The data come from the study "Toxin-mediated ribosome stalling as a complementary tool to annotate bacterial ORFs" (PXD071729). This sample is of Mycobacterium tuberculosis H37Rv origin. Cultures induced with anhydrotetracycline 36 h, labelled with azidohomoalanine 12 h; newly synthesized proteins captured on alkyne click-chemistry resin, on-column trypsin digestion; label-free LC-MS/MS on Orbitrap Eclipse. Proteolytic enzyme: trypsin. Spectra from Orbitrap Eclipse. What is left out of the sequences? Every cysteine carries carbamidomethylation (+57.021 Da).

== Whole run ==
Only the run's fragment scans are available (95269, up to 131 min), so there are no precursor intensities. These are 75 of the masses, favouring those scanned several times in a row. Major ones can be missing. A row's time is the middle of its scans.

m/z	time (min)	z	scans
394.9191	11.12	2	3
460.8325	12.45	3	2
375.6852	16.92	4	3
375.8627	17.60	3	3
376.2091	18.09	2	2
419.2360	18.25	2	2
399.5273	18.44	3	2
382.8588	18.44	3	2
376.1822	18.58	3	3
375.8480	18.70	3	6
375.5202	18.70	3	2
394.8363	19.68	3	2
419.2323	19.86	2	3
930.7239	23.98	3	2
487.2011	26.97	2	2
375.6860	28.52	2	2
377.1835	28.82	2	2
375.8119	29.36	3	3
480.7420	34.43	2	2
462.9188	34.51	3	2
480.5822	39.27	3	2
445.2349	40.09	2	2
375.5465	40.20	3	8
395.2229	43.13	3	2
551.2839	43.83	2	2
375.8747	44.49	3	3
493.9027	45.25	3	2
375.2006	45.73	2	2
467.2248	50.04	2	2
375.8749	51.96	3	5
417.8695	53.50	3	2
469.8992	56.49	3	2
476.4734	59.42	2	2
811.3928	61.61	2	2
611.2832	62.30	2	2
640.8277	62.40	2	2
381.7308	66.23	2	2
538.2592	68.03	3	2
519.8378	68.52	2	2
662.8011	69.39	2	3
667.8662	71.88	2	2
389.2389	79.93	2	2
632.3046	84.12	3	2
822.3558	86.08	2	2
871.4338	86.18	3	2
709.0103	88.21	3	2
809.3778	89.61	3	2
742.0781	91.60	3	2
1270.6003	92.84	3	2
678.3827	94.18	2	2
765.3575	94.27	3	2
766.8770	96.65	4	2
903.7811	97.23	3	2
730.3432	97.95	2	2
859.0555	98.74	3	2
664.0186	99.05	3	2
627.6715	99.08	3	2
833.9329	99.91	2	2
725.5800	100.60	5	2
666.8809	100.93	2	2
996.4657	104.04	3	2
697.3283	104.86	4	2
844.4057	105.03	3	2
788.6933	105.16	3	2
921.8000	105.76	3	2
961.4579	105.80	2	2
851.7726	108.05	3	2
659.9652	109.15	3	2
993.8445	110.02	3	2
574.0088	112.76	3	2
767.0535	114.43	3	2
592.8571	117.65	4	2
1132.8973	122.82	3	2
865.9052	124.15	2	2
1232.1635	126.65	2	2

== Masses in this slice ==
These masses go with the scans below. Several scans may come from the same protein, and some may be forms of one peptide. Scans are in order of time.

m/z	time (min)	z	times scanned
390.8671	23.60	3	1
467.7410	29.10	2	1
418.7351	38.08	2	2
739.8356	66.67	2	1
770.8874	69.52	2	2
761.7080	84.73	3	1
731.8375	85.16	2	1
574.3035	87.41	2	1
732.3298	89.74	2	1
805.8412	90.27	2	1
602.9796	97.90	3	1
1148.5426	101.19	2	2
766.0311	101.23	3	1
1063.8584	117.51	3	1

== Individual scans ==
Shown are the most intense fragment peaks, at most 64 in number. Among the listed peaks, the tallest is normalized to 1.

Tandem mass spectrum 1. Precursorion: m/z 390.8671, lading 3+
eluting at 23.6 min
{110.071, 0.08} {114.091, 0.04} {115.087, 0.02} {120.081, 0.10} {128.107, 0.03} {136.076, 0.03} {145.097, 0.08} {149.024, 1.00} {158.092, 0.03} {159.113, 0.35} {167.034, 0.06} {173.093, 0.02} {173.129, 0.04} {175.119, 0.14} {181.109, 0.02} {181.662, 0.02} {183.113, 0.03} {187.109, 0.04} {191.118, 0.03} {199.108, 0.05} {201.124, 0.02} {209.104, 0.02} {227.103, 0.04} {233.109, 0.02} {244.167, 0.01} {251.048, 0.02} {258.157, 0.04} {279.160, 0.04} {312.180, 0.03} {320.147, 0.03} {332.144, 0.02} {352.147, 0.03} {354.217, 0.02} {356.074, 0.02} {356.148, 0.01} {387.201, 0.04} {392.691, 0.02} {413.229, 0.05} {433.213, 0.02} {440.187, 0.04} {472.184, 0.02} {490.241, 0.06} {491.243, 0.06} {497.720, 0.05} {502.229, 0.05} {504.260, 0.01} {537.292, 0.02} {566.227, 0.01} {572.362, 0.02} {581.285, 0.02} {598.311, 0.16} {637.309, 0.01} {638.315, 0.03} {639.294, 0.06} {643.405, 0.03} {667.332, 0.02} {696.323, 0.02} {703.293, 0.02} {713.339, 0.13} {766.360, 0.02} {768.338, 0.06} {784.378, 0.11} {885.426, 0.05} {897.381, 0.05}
Fragment assignments: 159.113 = a2; 598.311 = y5; 175.119 = y1; 713.339 = y6; 784.378 = y7; 110.071 = imm H; 413.229 = y3; 885.426 = y8; 187.109 = b2; 312.180 = y2; 158.092 = y1-NH3; 392.691 = y7²⁺; 581.285 = y5-NH3; 766.360 = y7-H2O
Peptide call: SVVTADGQTHR
Est. probability: 0.99

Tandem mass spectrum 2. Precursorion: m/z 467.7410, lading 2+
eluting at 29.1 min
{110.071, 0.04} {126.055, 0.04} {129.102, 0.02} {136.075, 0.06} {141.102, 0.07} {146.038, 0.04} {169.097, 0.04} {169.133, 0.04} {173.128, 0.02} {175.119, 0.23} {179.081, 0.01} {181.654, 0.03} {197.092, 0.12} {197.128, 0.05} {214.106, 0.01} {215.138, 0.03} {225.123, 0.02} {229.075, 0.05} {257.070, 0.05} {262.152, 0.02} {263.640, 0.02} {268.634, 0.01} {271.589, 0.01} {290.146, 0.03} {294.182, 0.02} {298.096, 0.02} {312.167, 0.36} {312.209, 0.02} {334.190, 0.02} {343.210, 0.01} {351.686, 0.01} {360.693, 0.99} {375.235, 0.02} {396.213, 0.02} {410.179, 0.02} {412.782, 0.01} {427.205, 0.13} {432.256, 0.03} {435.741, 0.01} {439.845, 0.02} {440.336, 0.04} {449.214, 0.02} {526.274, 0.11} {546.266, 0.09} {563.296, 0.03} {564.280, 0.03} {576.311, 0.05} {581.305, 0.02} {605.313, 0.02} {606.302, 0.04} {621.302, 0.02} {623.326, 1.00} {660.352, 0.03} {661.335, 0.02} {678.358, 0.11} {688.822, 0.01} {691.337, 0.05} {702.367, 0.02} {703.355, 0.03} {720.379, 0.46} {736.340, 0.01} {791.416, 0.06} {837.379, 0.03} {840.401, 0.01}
Fragment assignments: 623.326 = y5; 360.693 = y6²⁺; 720.379 = y6; 312.167 = y5²⁺; 175.119 = y1; 427.205 = y3; 197.092 = b2-H2O; 526.274 = y4; 546.266 = int PPVHD; 141.102 = int AP-CO; 791.416 = y7; 197.128 = int PV; 169.097 = int AP; 606.302 = y5-NH3; 169.133 = int PV-CO; 110.071 = imm H; 703.355 = y6-NH3; 290.146 = y2; 449.214 = int PVHD; 396.213 = y7²⁺; 410.179 = y3-NH3; 702.367 = y6-H2O; 294.182 = int PPV; 605.313 = y5-H2O; 334.190 = int PVH; 263.640 = y4²⁺; 351.686 = y6-H2O²⁺
Peptide call: [Acetyl]-TAPPVHDR
Est. probability: 0.99

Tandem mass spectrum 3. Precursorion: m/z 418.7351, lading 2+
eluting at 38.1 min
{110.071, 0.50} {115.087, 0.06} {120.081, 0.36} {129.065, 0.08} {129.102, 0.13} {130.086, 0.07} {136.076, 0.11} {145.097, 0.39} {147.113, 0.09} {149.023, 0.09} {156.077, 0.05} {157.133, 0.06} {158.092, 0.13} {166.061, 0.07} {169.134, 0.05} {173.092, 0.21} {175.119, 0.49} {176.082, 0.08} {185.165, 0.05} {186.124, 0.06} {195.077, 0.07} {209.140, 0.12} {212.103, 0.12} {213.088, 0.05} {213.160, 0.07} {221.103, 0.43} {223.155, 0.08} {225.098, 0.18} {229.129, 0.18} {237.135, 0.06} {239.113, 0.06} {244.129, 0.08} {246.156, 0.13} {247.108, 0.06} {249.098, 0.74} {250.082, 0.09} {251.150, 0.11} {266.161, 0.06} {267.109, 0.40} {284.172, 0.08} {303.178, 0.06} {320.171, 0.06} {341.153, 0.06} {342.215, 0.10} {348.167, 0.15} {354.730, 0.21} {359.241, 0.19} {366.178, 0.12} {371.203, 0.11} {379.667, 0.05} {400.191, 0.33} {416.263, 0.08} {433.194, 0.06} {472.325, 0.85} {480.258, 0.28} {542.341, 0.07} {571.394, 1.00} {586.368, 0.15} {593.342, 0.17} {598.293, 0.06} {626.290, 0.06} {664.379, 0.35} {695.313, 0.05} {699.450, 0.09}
Fragment assignments: 175.119 = y1; 145.097 = a2; 664.379 = y6; 480.258 = y4; 173.092 = b2; 229.129 = y2-NH3; 593.342 = y5; 246.156 = y2; 158.092 = y1-NH3; 136.076 = imm Y; 244.129 = b3
Peptide call: TAALYAAR
Est. probability: 0.98

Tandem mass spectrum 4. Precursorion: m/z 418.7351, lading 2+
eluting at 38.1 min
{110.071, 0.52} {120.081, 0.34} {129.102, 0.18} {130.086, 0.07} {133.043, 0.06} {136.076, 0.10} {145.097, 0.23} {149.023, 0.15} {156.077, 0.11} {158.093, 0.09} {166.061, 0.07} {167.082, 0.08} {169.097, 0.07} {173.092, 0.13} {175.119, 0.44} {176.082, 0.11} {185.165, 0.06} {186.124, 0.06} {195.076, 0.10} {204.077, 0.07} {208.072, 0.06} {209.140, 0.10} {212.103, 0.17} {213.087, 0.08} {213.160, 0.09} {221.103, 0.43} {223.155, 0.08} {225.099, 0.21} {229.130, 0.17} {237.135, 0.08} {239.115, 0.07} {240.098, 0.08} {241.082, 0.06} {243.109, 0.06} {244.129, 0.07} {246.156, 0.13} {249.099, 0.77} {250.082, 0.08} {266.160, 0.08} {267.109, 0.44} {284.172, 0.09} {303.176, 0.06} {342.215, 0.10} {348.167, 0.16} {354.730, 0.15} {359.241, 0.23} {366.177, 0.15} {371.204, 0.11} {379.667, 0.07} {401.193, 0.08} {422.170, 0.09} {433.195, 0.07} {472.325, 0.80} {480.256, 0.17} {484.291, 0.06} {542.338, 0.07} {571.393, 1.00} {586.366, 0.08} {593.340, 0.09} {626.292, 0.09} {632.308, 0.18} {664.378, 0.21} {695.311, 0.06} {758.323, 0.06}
Same precursor as scan 3 and at about the same time. Recurring here: that scan's b2, b3, y1, y2, y4, y5 and y6.
Fragment assignments: 175.119 = y1; 145.097 = a2; 664.378 = y6; 229.130 = y2-NH3; 480.256 = y4; 173.092 = b2; 246.156 = y2; 136.076 = imm Y; 158.093 = y1-NH3; 593.340 = y5; 244.129 = b3
Peptide call: TAALYAAR
Est. probability: 0.98

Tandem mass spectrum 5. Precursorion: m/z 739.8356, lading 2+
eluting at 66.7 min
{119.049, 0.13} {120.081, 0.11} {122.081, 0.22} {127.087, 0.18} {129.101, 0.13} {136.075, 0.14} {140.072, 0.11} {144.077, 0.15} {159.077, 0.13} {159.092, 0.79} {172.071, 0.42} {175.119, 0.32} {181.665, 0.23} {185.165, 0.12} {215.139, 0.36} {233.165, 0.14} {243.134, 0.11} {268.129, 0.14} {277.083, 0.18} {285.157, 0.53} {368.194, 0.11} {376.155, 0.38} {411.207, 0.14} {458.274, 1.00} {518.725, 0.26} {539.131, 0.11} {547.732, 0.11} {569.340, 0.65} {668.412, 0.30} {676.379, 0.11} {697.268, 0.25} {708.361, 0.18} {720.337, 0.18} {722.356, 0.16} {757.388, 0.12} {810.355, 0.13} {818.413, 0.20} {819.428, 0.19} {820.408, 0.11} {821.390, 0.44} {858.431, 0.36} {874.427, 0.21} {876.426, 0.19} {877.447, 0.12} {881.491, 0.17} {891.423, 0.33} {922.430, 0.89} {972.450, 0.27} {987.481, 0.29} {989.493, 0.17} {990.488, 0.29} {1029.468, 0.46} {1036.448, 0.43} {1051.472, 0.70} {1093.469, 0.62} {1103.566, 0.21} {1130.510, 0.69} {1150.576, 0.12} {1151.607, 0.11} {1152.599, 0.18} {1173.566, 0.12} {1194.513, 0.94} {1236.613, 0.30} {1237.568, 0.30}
Fragment assignments: 1194.513 = y10; 1130.510 = y10-CH4SO; 1093.469 = y9; 285.157 = b3; 1029.468 = y9-CH4SO; 1036.448 = y8; 172.071 = b2; 376.155 = int LM[Oxidation]D; 175.119 = y1; 972.450 = y8-CH4SO; 518.725 = y8²⁺; 697.268 = y5; 144.077 = a2; 268.129 = b3-NH3; 810.355 = y6; 368.194 = b4-H2O
Peptide call: NGITGPELM[Oxidation]DEMR
Est. probability: 0.55
Other possibilities: NGITGPELMDEM[Oxidation]R (prob. 0.40)
Probable second peptide in the scan: ELWETTM[Oxidation]DPSVR [z=2] - 243.134 = b2; 458.274 = y4; 720.337 = y6; 821.390 = y7; 922.430 = y8; 1051.472 = y9

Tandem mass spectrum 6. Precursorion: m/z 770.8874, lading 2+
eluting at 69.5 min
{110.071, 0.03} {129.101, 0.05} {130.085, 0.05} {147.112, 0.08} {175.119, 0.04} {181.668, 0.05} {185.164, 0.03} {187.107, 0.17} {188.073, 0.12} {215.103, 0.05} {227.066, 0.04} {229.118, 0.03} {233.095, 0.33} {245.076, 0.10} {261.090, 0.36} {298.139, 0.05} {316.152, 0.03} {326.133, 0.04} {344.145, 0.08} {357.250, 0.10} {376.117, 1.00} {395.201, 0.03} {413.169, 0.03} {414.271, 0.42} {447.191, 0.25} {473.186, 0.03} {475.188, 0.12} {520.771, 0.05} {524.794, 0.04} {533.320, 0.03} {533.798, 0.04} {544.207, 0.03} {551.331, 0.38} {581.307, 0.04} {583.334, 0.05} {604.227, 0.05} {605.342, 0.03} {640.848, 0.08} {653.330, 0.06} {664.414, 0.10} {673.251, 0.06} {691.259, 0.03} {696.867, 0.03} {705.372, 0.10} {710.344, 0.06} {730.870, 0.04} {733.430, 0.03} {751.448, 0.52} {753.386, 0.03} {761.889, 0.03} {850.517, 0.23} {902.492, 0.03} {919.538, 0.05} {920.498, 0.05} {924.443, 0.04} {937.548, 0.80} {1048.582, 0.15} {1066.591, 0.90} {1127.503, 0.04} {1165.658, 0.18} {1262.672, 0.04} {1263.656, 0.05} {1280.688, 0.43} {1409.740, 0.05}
Fragment assignments: 376.117 = b3; 1066.591 = y10; 937.548 = y9; 751.448 = y7; 1280.688 = y12; 414.271 = y4; 551.331 = y5; 261.090 = b2; 233.095 = a2; 447.191 = a4; 850.517 = y8; 1165.658 = y11; 187.107 = int SV; 1048.582 = y10-H2O; 475.188 = b4; 357.250 = y3; 664.414 = y6; 245.076 = int ED; 705.372 = y13²⁺; 344.145 = int EDV; 147.112 = y1; 640.848 = y12²⁺; 673.251 = b6-H2O; 919.538 = y9-H2O; 604.227 = b5; 1409.740 = y13; 130.085 = y1-NH3; 298.139 = int VES-H2O; 583.334 = y11²⁺; 1263.656 = y12-NH3; 129.101 = y1-H2O; 215.103 = int DV; 227.066 = int ED-H2O; 1127.503 = b10; 326.133 = int EDV-H2O; 1262.672 = y12-H2O; 524.794 = y10-H2O²⁺; 533.798 = y10²⁺; 229.118 = int VE; 316.152 = int VES; 473.186 = int EDVE; 691.259 = b6; 761.889 = p-H2O²⁺; 110.071 = imm H; 395.201 = int SLHG; 733.430 = y7-H2O
Peptide call: MEDVESVSLHGPLK
Est. probability: 0.99

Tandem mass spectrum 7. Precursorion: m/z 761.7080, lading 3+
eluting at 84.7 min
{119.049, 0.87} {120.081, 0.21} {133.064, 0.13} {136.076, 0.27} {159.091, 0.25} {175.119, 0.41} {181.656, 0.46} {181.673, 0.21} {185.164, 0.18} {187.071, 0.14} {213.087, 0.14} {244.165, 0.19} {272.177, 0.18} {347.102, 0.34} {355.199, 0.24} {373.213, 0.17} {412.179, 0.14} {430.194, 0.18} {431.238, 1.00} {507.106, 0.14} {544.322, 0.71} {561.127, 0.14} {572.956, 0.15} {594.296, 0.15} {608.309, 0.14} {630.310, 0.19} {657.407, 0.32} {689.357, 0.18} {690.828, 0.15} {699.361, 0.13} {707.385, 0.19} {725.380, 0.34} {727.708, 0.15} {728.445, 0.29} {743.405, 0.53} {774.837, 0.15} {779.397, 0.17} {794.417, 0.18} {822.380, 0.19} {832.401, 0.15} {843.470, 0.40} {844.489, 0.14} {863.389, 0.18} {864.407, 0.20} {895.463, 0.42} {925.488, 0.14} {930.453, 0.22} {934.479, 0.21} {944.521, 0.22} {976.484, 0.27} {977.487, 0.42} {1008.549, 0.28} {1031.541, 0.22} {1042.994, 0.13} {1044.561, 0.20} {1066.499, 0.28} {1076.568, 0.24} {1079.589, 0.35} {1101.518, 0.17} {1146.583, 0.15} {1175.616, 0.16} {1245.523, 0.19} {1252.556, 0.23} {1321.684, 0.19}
Fragment assignments: 431.238 = y4; 544.322 = y5; 175.119 = y1; 843.470 = y8; 657.407 = y6; 728.445 = y7; 1066.499 = b10; 159.091 = imm W; 1252.556 = b12; 1031.541 = y10; 944.521 = y9; 272.177 = a2; 1146.583 = y11
Peptide call: WLAEHAATGEADSTDALIGAQR
Est. probability: 0.99
Probable second peptide in the scan: AASLTAITSANYIAR [z=2] - 707.385 = y6; 794.417 = y7; 895.463 = y8; 1008.549 = y9; 1079.589 = y10

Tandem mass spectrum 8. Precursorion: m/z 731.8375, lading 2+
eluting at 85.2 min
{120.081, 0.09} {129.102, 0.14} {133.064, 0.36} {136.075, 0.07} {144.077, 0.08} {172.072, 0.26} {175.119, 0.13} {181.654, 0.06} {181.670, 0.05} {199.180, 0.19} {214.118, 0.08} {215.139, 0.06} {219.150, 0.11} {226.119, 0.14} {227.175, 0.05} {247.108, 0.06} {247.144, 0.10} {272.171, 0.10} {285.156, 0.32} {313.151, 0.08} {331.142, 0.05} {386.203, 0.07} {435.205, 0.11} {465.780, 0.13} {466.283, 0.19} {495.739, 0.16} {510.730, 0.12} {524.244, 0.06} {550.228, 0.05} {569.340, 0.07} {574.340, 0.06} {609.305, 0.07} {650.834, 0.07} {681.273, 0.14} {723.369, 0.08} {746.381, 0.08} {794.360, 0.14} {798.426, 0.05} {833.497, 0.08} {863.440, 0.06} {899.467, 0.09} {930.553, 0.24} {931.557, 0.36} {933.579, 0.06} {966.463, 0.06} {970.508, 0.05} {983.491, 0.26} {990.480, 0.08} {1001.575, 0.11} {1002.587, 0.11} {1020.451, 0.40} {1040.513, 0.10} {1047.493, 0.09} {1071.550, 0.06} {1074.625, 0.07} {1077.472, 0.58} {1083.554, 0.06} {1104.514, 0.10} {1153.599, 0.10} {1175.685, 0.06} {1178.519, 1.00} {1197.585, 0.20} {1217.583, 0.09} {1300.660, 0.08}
Fragment assignments: 1178.519 = y10; 1077.472 = y9; 1020.451 = y8; 285.156 = b3; 172.072 = b2; 794.360 = y6; 681.273 = y5; 175.119 = y1; 510.730 = y8²⁺; 435.205 = y3; 144.077 = a2; 386.203 = b4; 550.228 = y4
Peptide call: NGITGPELMDEMR
Est. probability: 0.99

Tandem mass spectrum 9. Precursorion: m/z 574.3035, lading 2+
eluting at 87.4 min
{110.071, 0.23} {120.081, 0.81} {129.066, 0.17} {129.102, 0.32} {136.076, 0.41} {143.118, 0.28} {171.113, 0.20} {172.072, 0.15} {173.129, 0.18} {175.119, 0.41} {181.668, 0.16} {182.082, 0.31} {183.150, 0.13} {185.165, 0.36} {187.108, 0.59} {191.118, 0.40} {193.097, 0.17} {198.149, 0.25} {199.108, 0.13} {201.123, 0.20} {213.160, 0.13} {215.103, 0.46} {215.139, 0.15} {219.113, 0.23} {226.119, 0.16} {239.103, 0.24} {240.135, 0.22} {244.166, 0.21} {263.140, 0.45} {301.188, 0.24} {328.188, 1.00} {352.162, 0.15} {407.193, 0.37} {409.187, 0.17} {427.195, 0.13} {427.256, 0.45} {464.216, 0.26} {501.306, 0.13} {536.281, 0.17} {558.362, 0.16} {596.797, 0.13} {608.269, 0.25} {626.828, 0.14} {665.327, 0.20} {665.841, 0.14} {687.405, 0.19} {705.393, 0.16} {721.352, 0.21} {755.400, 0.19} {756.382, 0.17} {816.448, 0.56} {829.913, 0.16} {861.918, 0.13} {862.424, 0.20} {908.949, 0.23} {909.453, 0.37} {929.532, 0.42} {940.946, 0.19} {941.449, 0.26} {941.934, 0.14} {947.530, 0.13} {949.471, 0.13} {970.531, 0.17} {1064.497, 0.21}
Fragment assignments: 328.188 = b3; 187.108 = a2; 215.103 = b2; 427.256 = b4; 136.076 = imm Y; 407.193 = y4; 182.082 = y1; 464.216 = y5; 608.269 = y7; 239.103 = y2; 721.352 = y8; 226.119 = int GPA
Peptide call: DVIVIGSGPAGY
Est. probability: 0.99

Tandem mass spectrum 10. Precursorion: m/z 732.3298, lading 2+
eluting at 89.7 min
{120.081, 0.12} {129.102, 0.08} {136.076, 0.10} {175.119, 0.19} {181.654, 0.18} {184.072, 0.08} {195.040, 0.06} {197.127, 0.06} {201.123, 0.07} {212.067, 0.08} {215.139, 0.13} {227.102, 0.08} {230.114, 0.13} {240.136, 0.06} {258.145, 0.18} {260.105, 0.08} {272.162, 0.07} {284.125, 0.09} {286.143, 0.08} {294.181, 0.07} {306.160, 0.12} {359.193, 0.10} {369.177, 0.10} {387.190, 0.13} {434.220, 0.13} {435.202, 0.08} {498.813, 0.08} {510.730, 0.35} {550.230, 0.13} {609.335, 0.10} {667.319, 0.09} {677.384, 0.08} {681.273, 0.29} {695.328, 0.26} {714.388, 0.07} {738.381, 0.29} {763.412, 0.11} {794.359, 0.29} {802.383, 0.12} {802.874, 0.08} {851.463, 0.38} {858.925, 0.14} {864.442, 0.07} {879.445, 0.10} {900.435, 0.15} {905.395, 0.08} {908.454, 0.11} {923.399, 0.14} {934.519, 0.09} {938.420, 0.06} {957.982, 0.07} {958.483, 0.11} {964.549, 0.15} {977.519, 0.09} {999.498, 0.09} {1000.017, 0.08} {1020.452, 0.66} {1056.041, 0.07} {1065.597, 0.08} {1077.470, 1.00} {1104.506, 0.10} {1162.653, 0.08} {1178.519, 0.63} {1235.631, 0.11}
Compared with scan 8, the neutral mass is about 0.98 Da heavier. Recurring here: scan 8's y3, y4, y5, y6, y8, y8²⁺, y9 and y10. Moved by the same mass: scan 8's b3 to 286.143, b4 to 387.190.
Fragment assignments: 1077.470 = y9; 1020.452 = y8; 1178.519 = y10; 510.730 = y8²⁺; 794.359 = y6; 681.273 = y5; 175.119 = y1; 258.145 = a3; 923.399 = y7; 387.190 = b4; 215.139 = int IT; 550.230 = y4; 306.160 = y2; 359.193 = a4; 369.177 = b4-H2O; 284.125 = int GPE; 227.102 = int PE; 286.143 = b3; 905.395 = y7-H2O; 435.202 = y3; 272.162 = int GIT; 197.127 = int IT-H2O
Peptide call: N[Deamidated]GITGPELMDEMR
Est. probability: 0.95

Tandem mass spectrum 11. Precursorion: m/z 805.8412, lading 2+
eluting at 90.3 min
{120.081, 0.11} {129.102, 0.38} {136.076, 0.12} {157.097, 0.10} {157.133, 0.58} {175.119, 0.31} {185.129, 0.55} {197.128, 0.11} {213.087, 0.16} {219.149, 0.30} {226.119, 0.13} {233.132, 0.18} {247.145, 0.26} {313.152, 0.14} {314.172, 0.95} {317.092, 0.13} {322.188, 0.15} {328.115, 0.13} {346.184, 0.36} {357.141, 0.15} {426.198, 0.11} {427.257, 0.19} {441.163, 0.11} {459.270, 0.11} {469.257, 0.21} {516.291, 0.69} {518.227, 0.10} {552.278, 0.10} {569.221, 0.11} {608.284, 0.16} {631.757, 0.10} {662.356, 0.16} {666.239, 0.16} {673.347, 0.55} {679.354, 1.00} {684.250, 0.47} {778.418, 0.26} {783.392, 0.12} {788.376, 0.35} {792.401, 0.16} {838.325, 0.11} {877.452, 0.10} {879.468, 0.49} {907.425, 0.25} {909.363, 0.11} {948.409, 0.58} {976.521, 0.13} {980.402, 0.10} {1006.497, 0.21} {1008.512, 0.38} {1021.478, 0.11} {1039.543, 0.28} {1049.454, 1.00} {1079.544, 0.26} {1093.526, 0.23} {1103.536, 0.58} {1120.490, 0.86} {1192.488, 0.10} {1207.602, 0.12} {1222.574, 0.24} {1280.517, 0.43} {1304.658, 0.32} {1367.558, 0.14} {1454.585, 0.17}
Fragment assignments: 1049.454 = y8; 1120.490 = y9; 948.409 = y7; 673.347 = y5; 1280.517 = y10; 129.102 = a2; 788.376 = y6; 175.119 = y1; 469.257 = y3; 1454.585 = y12; 322.188 = y2; 1367.558 = y11; 313.152 = b4-H2O; 226.119 = b3-H2O; 120.081 = imm F; 631.757 = y10-H2O²⁺; 157.097 = b2
Peptide call: GVSSCATCDGFFFR
Est. probability: 0.99

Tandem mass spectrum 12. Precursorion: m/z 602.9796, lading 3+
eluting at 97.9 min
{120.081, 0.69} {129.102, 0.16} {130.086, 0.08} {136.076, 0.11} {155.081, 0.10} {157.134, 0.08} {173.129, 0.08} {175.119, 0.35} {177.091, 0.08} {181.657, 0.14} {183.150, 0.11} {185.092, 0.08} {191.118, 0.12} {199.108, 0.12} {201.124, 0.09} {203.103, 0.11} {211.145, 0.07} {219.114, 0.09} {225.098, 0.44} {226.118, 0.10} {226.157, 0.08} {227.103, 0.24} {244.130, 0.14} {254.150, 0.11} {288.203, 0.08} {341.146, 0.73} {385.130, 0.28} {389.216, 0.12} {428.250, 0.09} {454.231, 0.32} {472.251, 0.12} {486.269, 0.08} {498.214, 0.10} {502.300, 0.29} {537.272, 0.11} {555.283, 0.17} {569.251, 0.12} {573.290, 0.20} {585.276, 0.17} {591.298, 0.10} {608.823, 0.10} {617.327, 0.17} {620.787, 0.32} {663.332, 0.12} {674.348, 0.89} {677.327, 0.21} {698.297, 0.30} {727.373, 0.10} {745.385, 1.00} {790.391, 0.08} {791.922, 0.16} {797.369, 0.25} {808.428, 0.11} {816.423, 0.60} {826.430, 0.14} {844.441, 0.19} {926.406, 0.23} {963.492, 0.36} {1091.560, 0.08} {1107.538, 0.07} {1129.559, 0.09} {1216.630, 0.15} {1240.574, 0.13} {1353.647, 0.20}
Fragment assignments: 674.348 = y6; 120.081 = imm F; 816.423 = y8; 963.492 = y9; 175.119 = y1; 502.300 = y4; 573.290 = b6-H2O; 844.441 = b9; 617.327 = y5; 1216.630 = y12; 826.430 = b9-H2O; 389.216 = y3; 191.118 = int FA-CO; 203.103 = b2; 183.150 = int LP-CO; 254.150 = int PGV; 591.298 = b6; 727.373 = b8-H2O; 608.823 = y12²⁺; 155.081 = int PG; 201.124 = int SL; 219.114 = int FA; 185.092 = b2-H2O; 173.129 = int SL-CO; 211.145 = int LP
Peptide call: TTSTSLPGVFAAGDLVDR
Est. probability: 0.99

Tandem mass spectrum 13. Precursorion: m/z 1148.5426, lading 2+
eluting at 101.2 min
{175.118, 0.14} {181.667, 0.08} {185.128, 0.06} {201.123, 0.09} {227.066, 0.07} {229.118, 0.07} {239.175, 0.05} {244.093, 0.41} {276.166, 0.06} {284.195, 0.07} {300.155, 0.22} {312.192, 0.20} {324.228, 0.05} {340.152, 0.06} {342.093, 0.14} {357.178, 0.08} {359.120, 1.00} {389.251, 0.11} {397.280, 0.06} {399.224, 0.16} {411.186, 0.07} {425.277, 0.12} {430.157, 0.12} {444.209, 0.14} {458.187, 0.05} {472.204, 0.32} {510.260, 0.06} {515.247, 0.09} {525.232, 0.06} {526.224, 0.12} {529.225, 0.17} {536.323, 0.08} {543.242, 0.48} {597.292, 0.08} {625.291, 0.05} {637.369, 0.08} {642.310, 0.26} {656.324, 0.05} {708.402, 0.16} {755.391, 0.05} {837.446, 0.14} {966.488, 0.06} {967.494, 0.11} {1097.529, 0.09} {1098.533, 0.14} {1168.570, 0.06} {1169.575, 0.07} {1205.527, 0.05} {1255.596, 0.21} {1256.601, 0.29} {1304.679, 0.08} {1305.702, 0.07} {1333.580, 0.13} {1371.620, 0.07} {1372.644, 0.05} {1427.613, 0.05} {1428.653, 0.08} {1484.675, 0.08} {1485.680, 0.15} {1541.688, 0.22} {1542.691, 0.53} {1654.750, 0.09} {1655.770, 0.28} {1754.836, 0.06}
Fragment assignments: 359.120 = b3; 543.242 = b5; 244.093 = b2; 472.204 = b4; 1256.601 = y11 M+1; 642.310 = b6; 300.155 = int DIA; 1541.688 = y15; 1255.596 = y11; 399.224 = int DIAV; 708.402 = y6; 1485.680 = y14 M+1; 444.209 = a4; 342.093 = b3-NH3; 175.118 = y1; 837.446 = y7; 389.251 = y3; 1097.529 = y9; 201.123 = int DI-CO; 515.247 = a5; 637.369 = y5; 1484.675 = y14; 536.323 = y4; 357.178 = int QDI; 229.118 = int DI; 284.195 = int IAV; 1169.575 = y10 M+1; 227.066 = b2-NH3; 966.488 = y8; 1168.570 = y10; 185.128 = int IA; 276.166 = y2; 397.280 = int IAVI; 525.232 = b5-H2O; 755.391 = b7
Peptide call: DQDIAVIGGGDSAMEEATFLTR
Est. probability: 0.99

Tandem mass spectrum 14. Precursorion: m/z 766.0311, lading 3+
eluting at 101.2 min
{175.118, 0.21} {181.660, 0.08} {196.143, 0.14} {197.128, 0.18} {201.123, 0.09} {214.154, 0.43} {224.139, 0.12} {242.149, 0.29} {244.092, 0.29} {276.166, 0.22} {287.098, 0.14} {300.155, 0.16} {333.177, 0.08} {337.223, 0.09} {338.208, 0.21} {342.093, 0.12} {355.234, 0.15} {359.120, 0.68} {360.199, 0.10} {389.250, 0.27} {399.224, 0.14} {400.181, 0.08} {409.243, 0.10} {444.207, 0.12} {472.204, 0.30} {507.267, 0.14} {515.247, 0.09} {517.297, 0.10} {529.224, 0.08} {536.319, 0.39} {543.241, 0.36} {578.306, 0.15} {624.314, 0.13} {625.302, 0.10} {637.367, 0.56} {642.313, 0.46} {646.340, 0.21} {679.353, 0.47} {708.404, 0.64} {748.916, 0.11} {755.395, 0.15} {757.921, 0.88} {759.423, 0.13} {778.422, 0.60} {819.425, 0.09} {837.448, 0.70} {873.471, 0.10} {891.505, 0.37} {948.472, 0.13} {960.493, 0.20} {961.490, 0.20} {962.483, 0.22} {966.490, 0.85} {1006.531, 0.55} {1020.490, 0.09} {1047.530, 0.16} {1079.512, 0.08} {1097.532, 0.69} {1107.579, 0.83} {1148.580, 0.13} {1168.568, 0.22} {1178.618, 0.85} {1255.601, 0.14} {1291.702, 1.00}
The same neutral mass as scan 13, in a different charge state and at about the same time. The peaks in common include that scan's y4, y5, y6, y7, y8, y9, y10 and y11.
Fragment assignments: 966.490 = y8; 837.448 = y7; 1097.532 = y9; 359.120 = b3; 708.404 = y6; 637.367 = y5; 642.313 = b6; 536.319 = y4; 543.241 = b5; 472.204 = b4; 244.092 = b2; 389.250 = y3; 1168.568 = y10; 276.166 = y2; 175.118 = y1; 300.155 = int DIA; 755.395 = b7; 399.224 = int DIAV; 1255.601 = y11; 287.098 = int GGGD; 948.472 = y8-H2O; 444.207 = a4; 342.093 = b3-NH3; 515.247 = a5; 1079.512 = y9-H2O
Peptide call: DQDIAVIGGGDSAMEEATFLTR
Est. probability: 0.99
Probable second peptide in the scan: QILATDIVTAFGQR [z=2] - 242.149 = b2; 355.234 = b3; 360.199 = y3; 507.267 = y4; 578.306 = y5; 679.353 = y6; 778.422 = y7; 891.505 = y8; 1006.531 = y9; 1107.579 = y10; 1178.618 = y11; 1291.702 = y12

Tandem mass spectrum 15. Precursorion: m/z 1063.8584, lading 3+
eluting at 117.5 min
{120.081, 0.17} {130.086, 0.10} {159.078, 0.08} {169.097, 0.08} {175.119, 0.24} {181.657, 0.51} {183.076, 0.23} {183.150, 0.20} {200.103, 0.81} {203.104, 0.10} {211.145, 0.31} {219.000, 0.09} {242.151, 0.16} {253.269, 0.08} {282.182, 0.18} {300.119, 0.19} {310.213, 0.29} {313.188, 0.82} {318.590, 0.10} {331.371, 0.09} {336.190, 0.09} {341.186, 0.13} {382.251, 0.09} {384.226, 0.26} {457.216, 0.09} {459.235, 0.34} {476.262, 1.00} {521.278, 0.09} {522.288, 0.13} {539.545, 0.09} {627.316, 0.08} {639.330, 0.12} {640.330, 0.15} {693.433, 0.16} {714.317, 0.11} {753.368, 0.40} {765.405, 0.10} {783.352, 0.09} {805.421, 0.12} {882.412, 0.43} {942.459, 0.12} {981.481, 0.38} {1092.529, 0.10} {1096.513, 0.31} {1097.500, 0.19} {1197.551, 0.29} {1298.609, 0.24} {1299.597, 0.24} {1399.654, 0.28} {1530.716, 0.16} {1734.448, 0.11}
Fragment assignments: 476.262 = y4; 313.188 = b3; 200.103 = b2; 882.412 = y7; 753.368 = y6; 981.481 = y8; 459.235 = y4-NH3; 211.145 = int PL; 1096.513 = y9; 1197.551 = y10; 310.213 = int PLV; 1399.654 = y12; 384.226 = b4; 175.119 = y1; 1298.609 = y11; 183.076 = b2-NH3; 183.150 = int PL-CO; 282.182 = int LAP; 120.081 = imm F; 693.433 = b7; 242.151 = int QL; 1530.716 = y13; 639.330 = y5; 203.104 = int TT; 169.097 = int AP; 159.078 = int GT
Peptide call: AQLAPLVFEGTSFGGALMTTTDVENYPGFR
Est. probability: 0.99

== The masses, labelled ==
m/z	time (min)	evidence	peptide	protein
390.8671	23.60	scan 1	SVVTADGQTHR	trxB
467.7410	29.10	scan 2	[Acetyl]-TAPPVHDR	trxB
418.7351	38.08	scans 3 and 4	TAALYAAR	trxB
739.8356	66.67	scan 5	NGITGPELM[Oxidation]DEMR (site uncertain)	trxB
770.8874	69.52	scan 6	MEDVESVSLHGPLK	trxB
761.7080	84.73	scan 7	WLAEHAATGEADSTDALIGAQR	trxB
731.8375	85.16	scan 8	NGITGPELMDEMR	trxB
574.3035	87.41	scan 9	DVIVIGSGPAGY	trxB
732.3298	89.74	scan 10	N[Deamidated]GITGPELMDEMR	trxB
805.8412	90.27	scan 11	GVSSCATCDGFFFR	trxB
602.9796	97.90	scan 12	TTSTSLPGVFAAGDLVDR	trxB
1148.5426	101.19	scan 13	DQDIAVIGGGDSAMEEATFLTR	trxB
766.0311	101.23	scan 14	DQDIAVIGGGDSAMEEATFLTR	trxB
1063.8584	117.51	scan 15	AQLAPLVFEGTSFGGALMTTTDVENYPGFR	trxB

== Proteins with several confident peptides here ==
- Scans 1, 2, 3, 4, 5, 6, 7, 8, 9, 10, 11, 12, 13, 14 and 15: 11 peptides of Thioredoxin reductase (trxB, P9WHH1). These scans cover residues 2-9, 16-78, 90-114, 141-176, 275-292 and 314-335 of its 335 residues.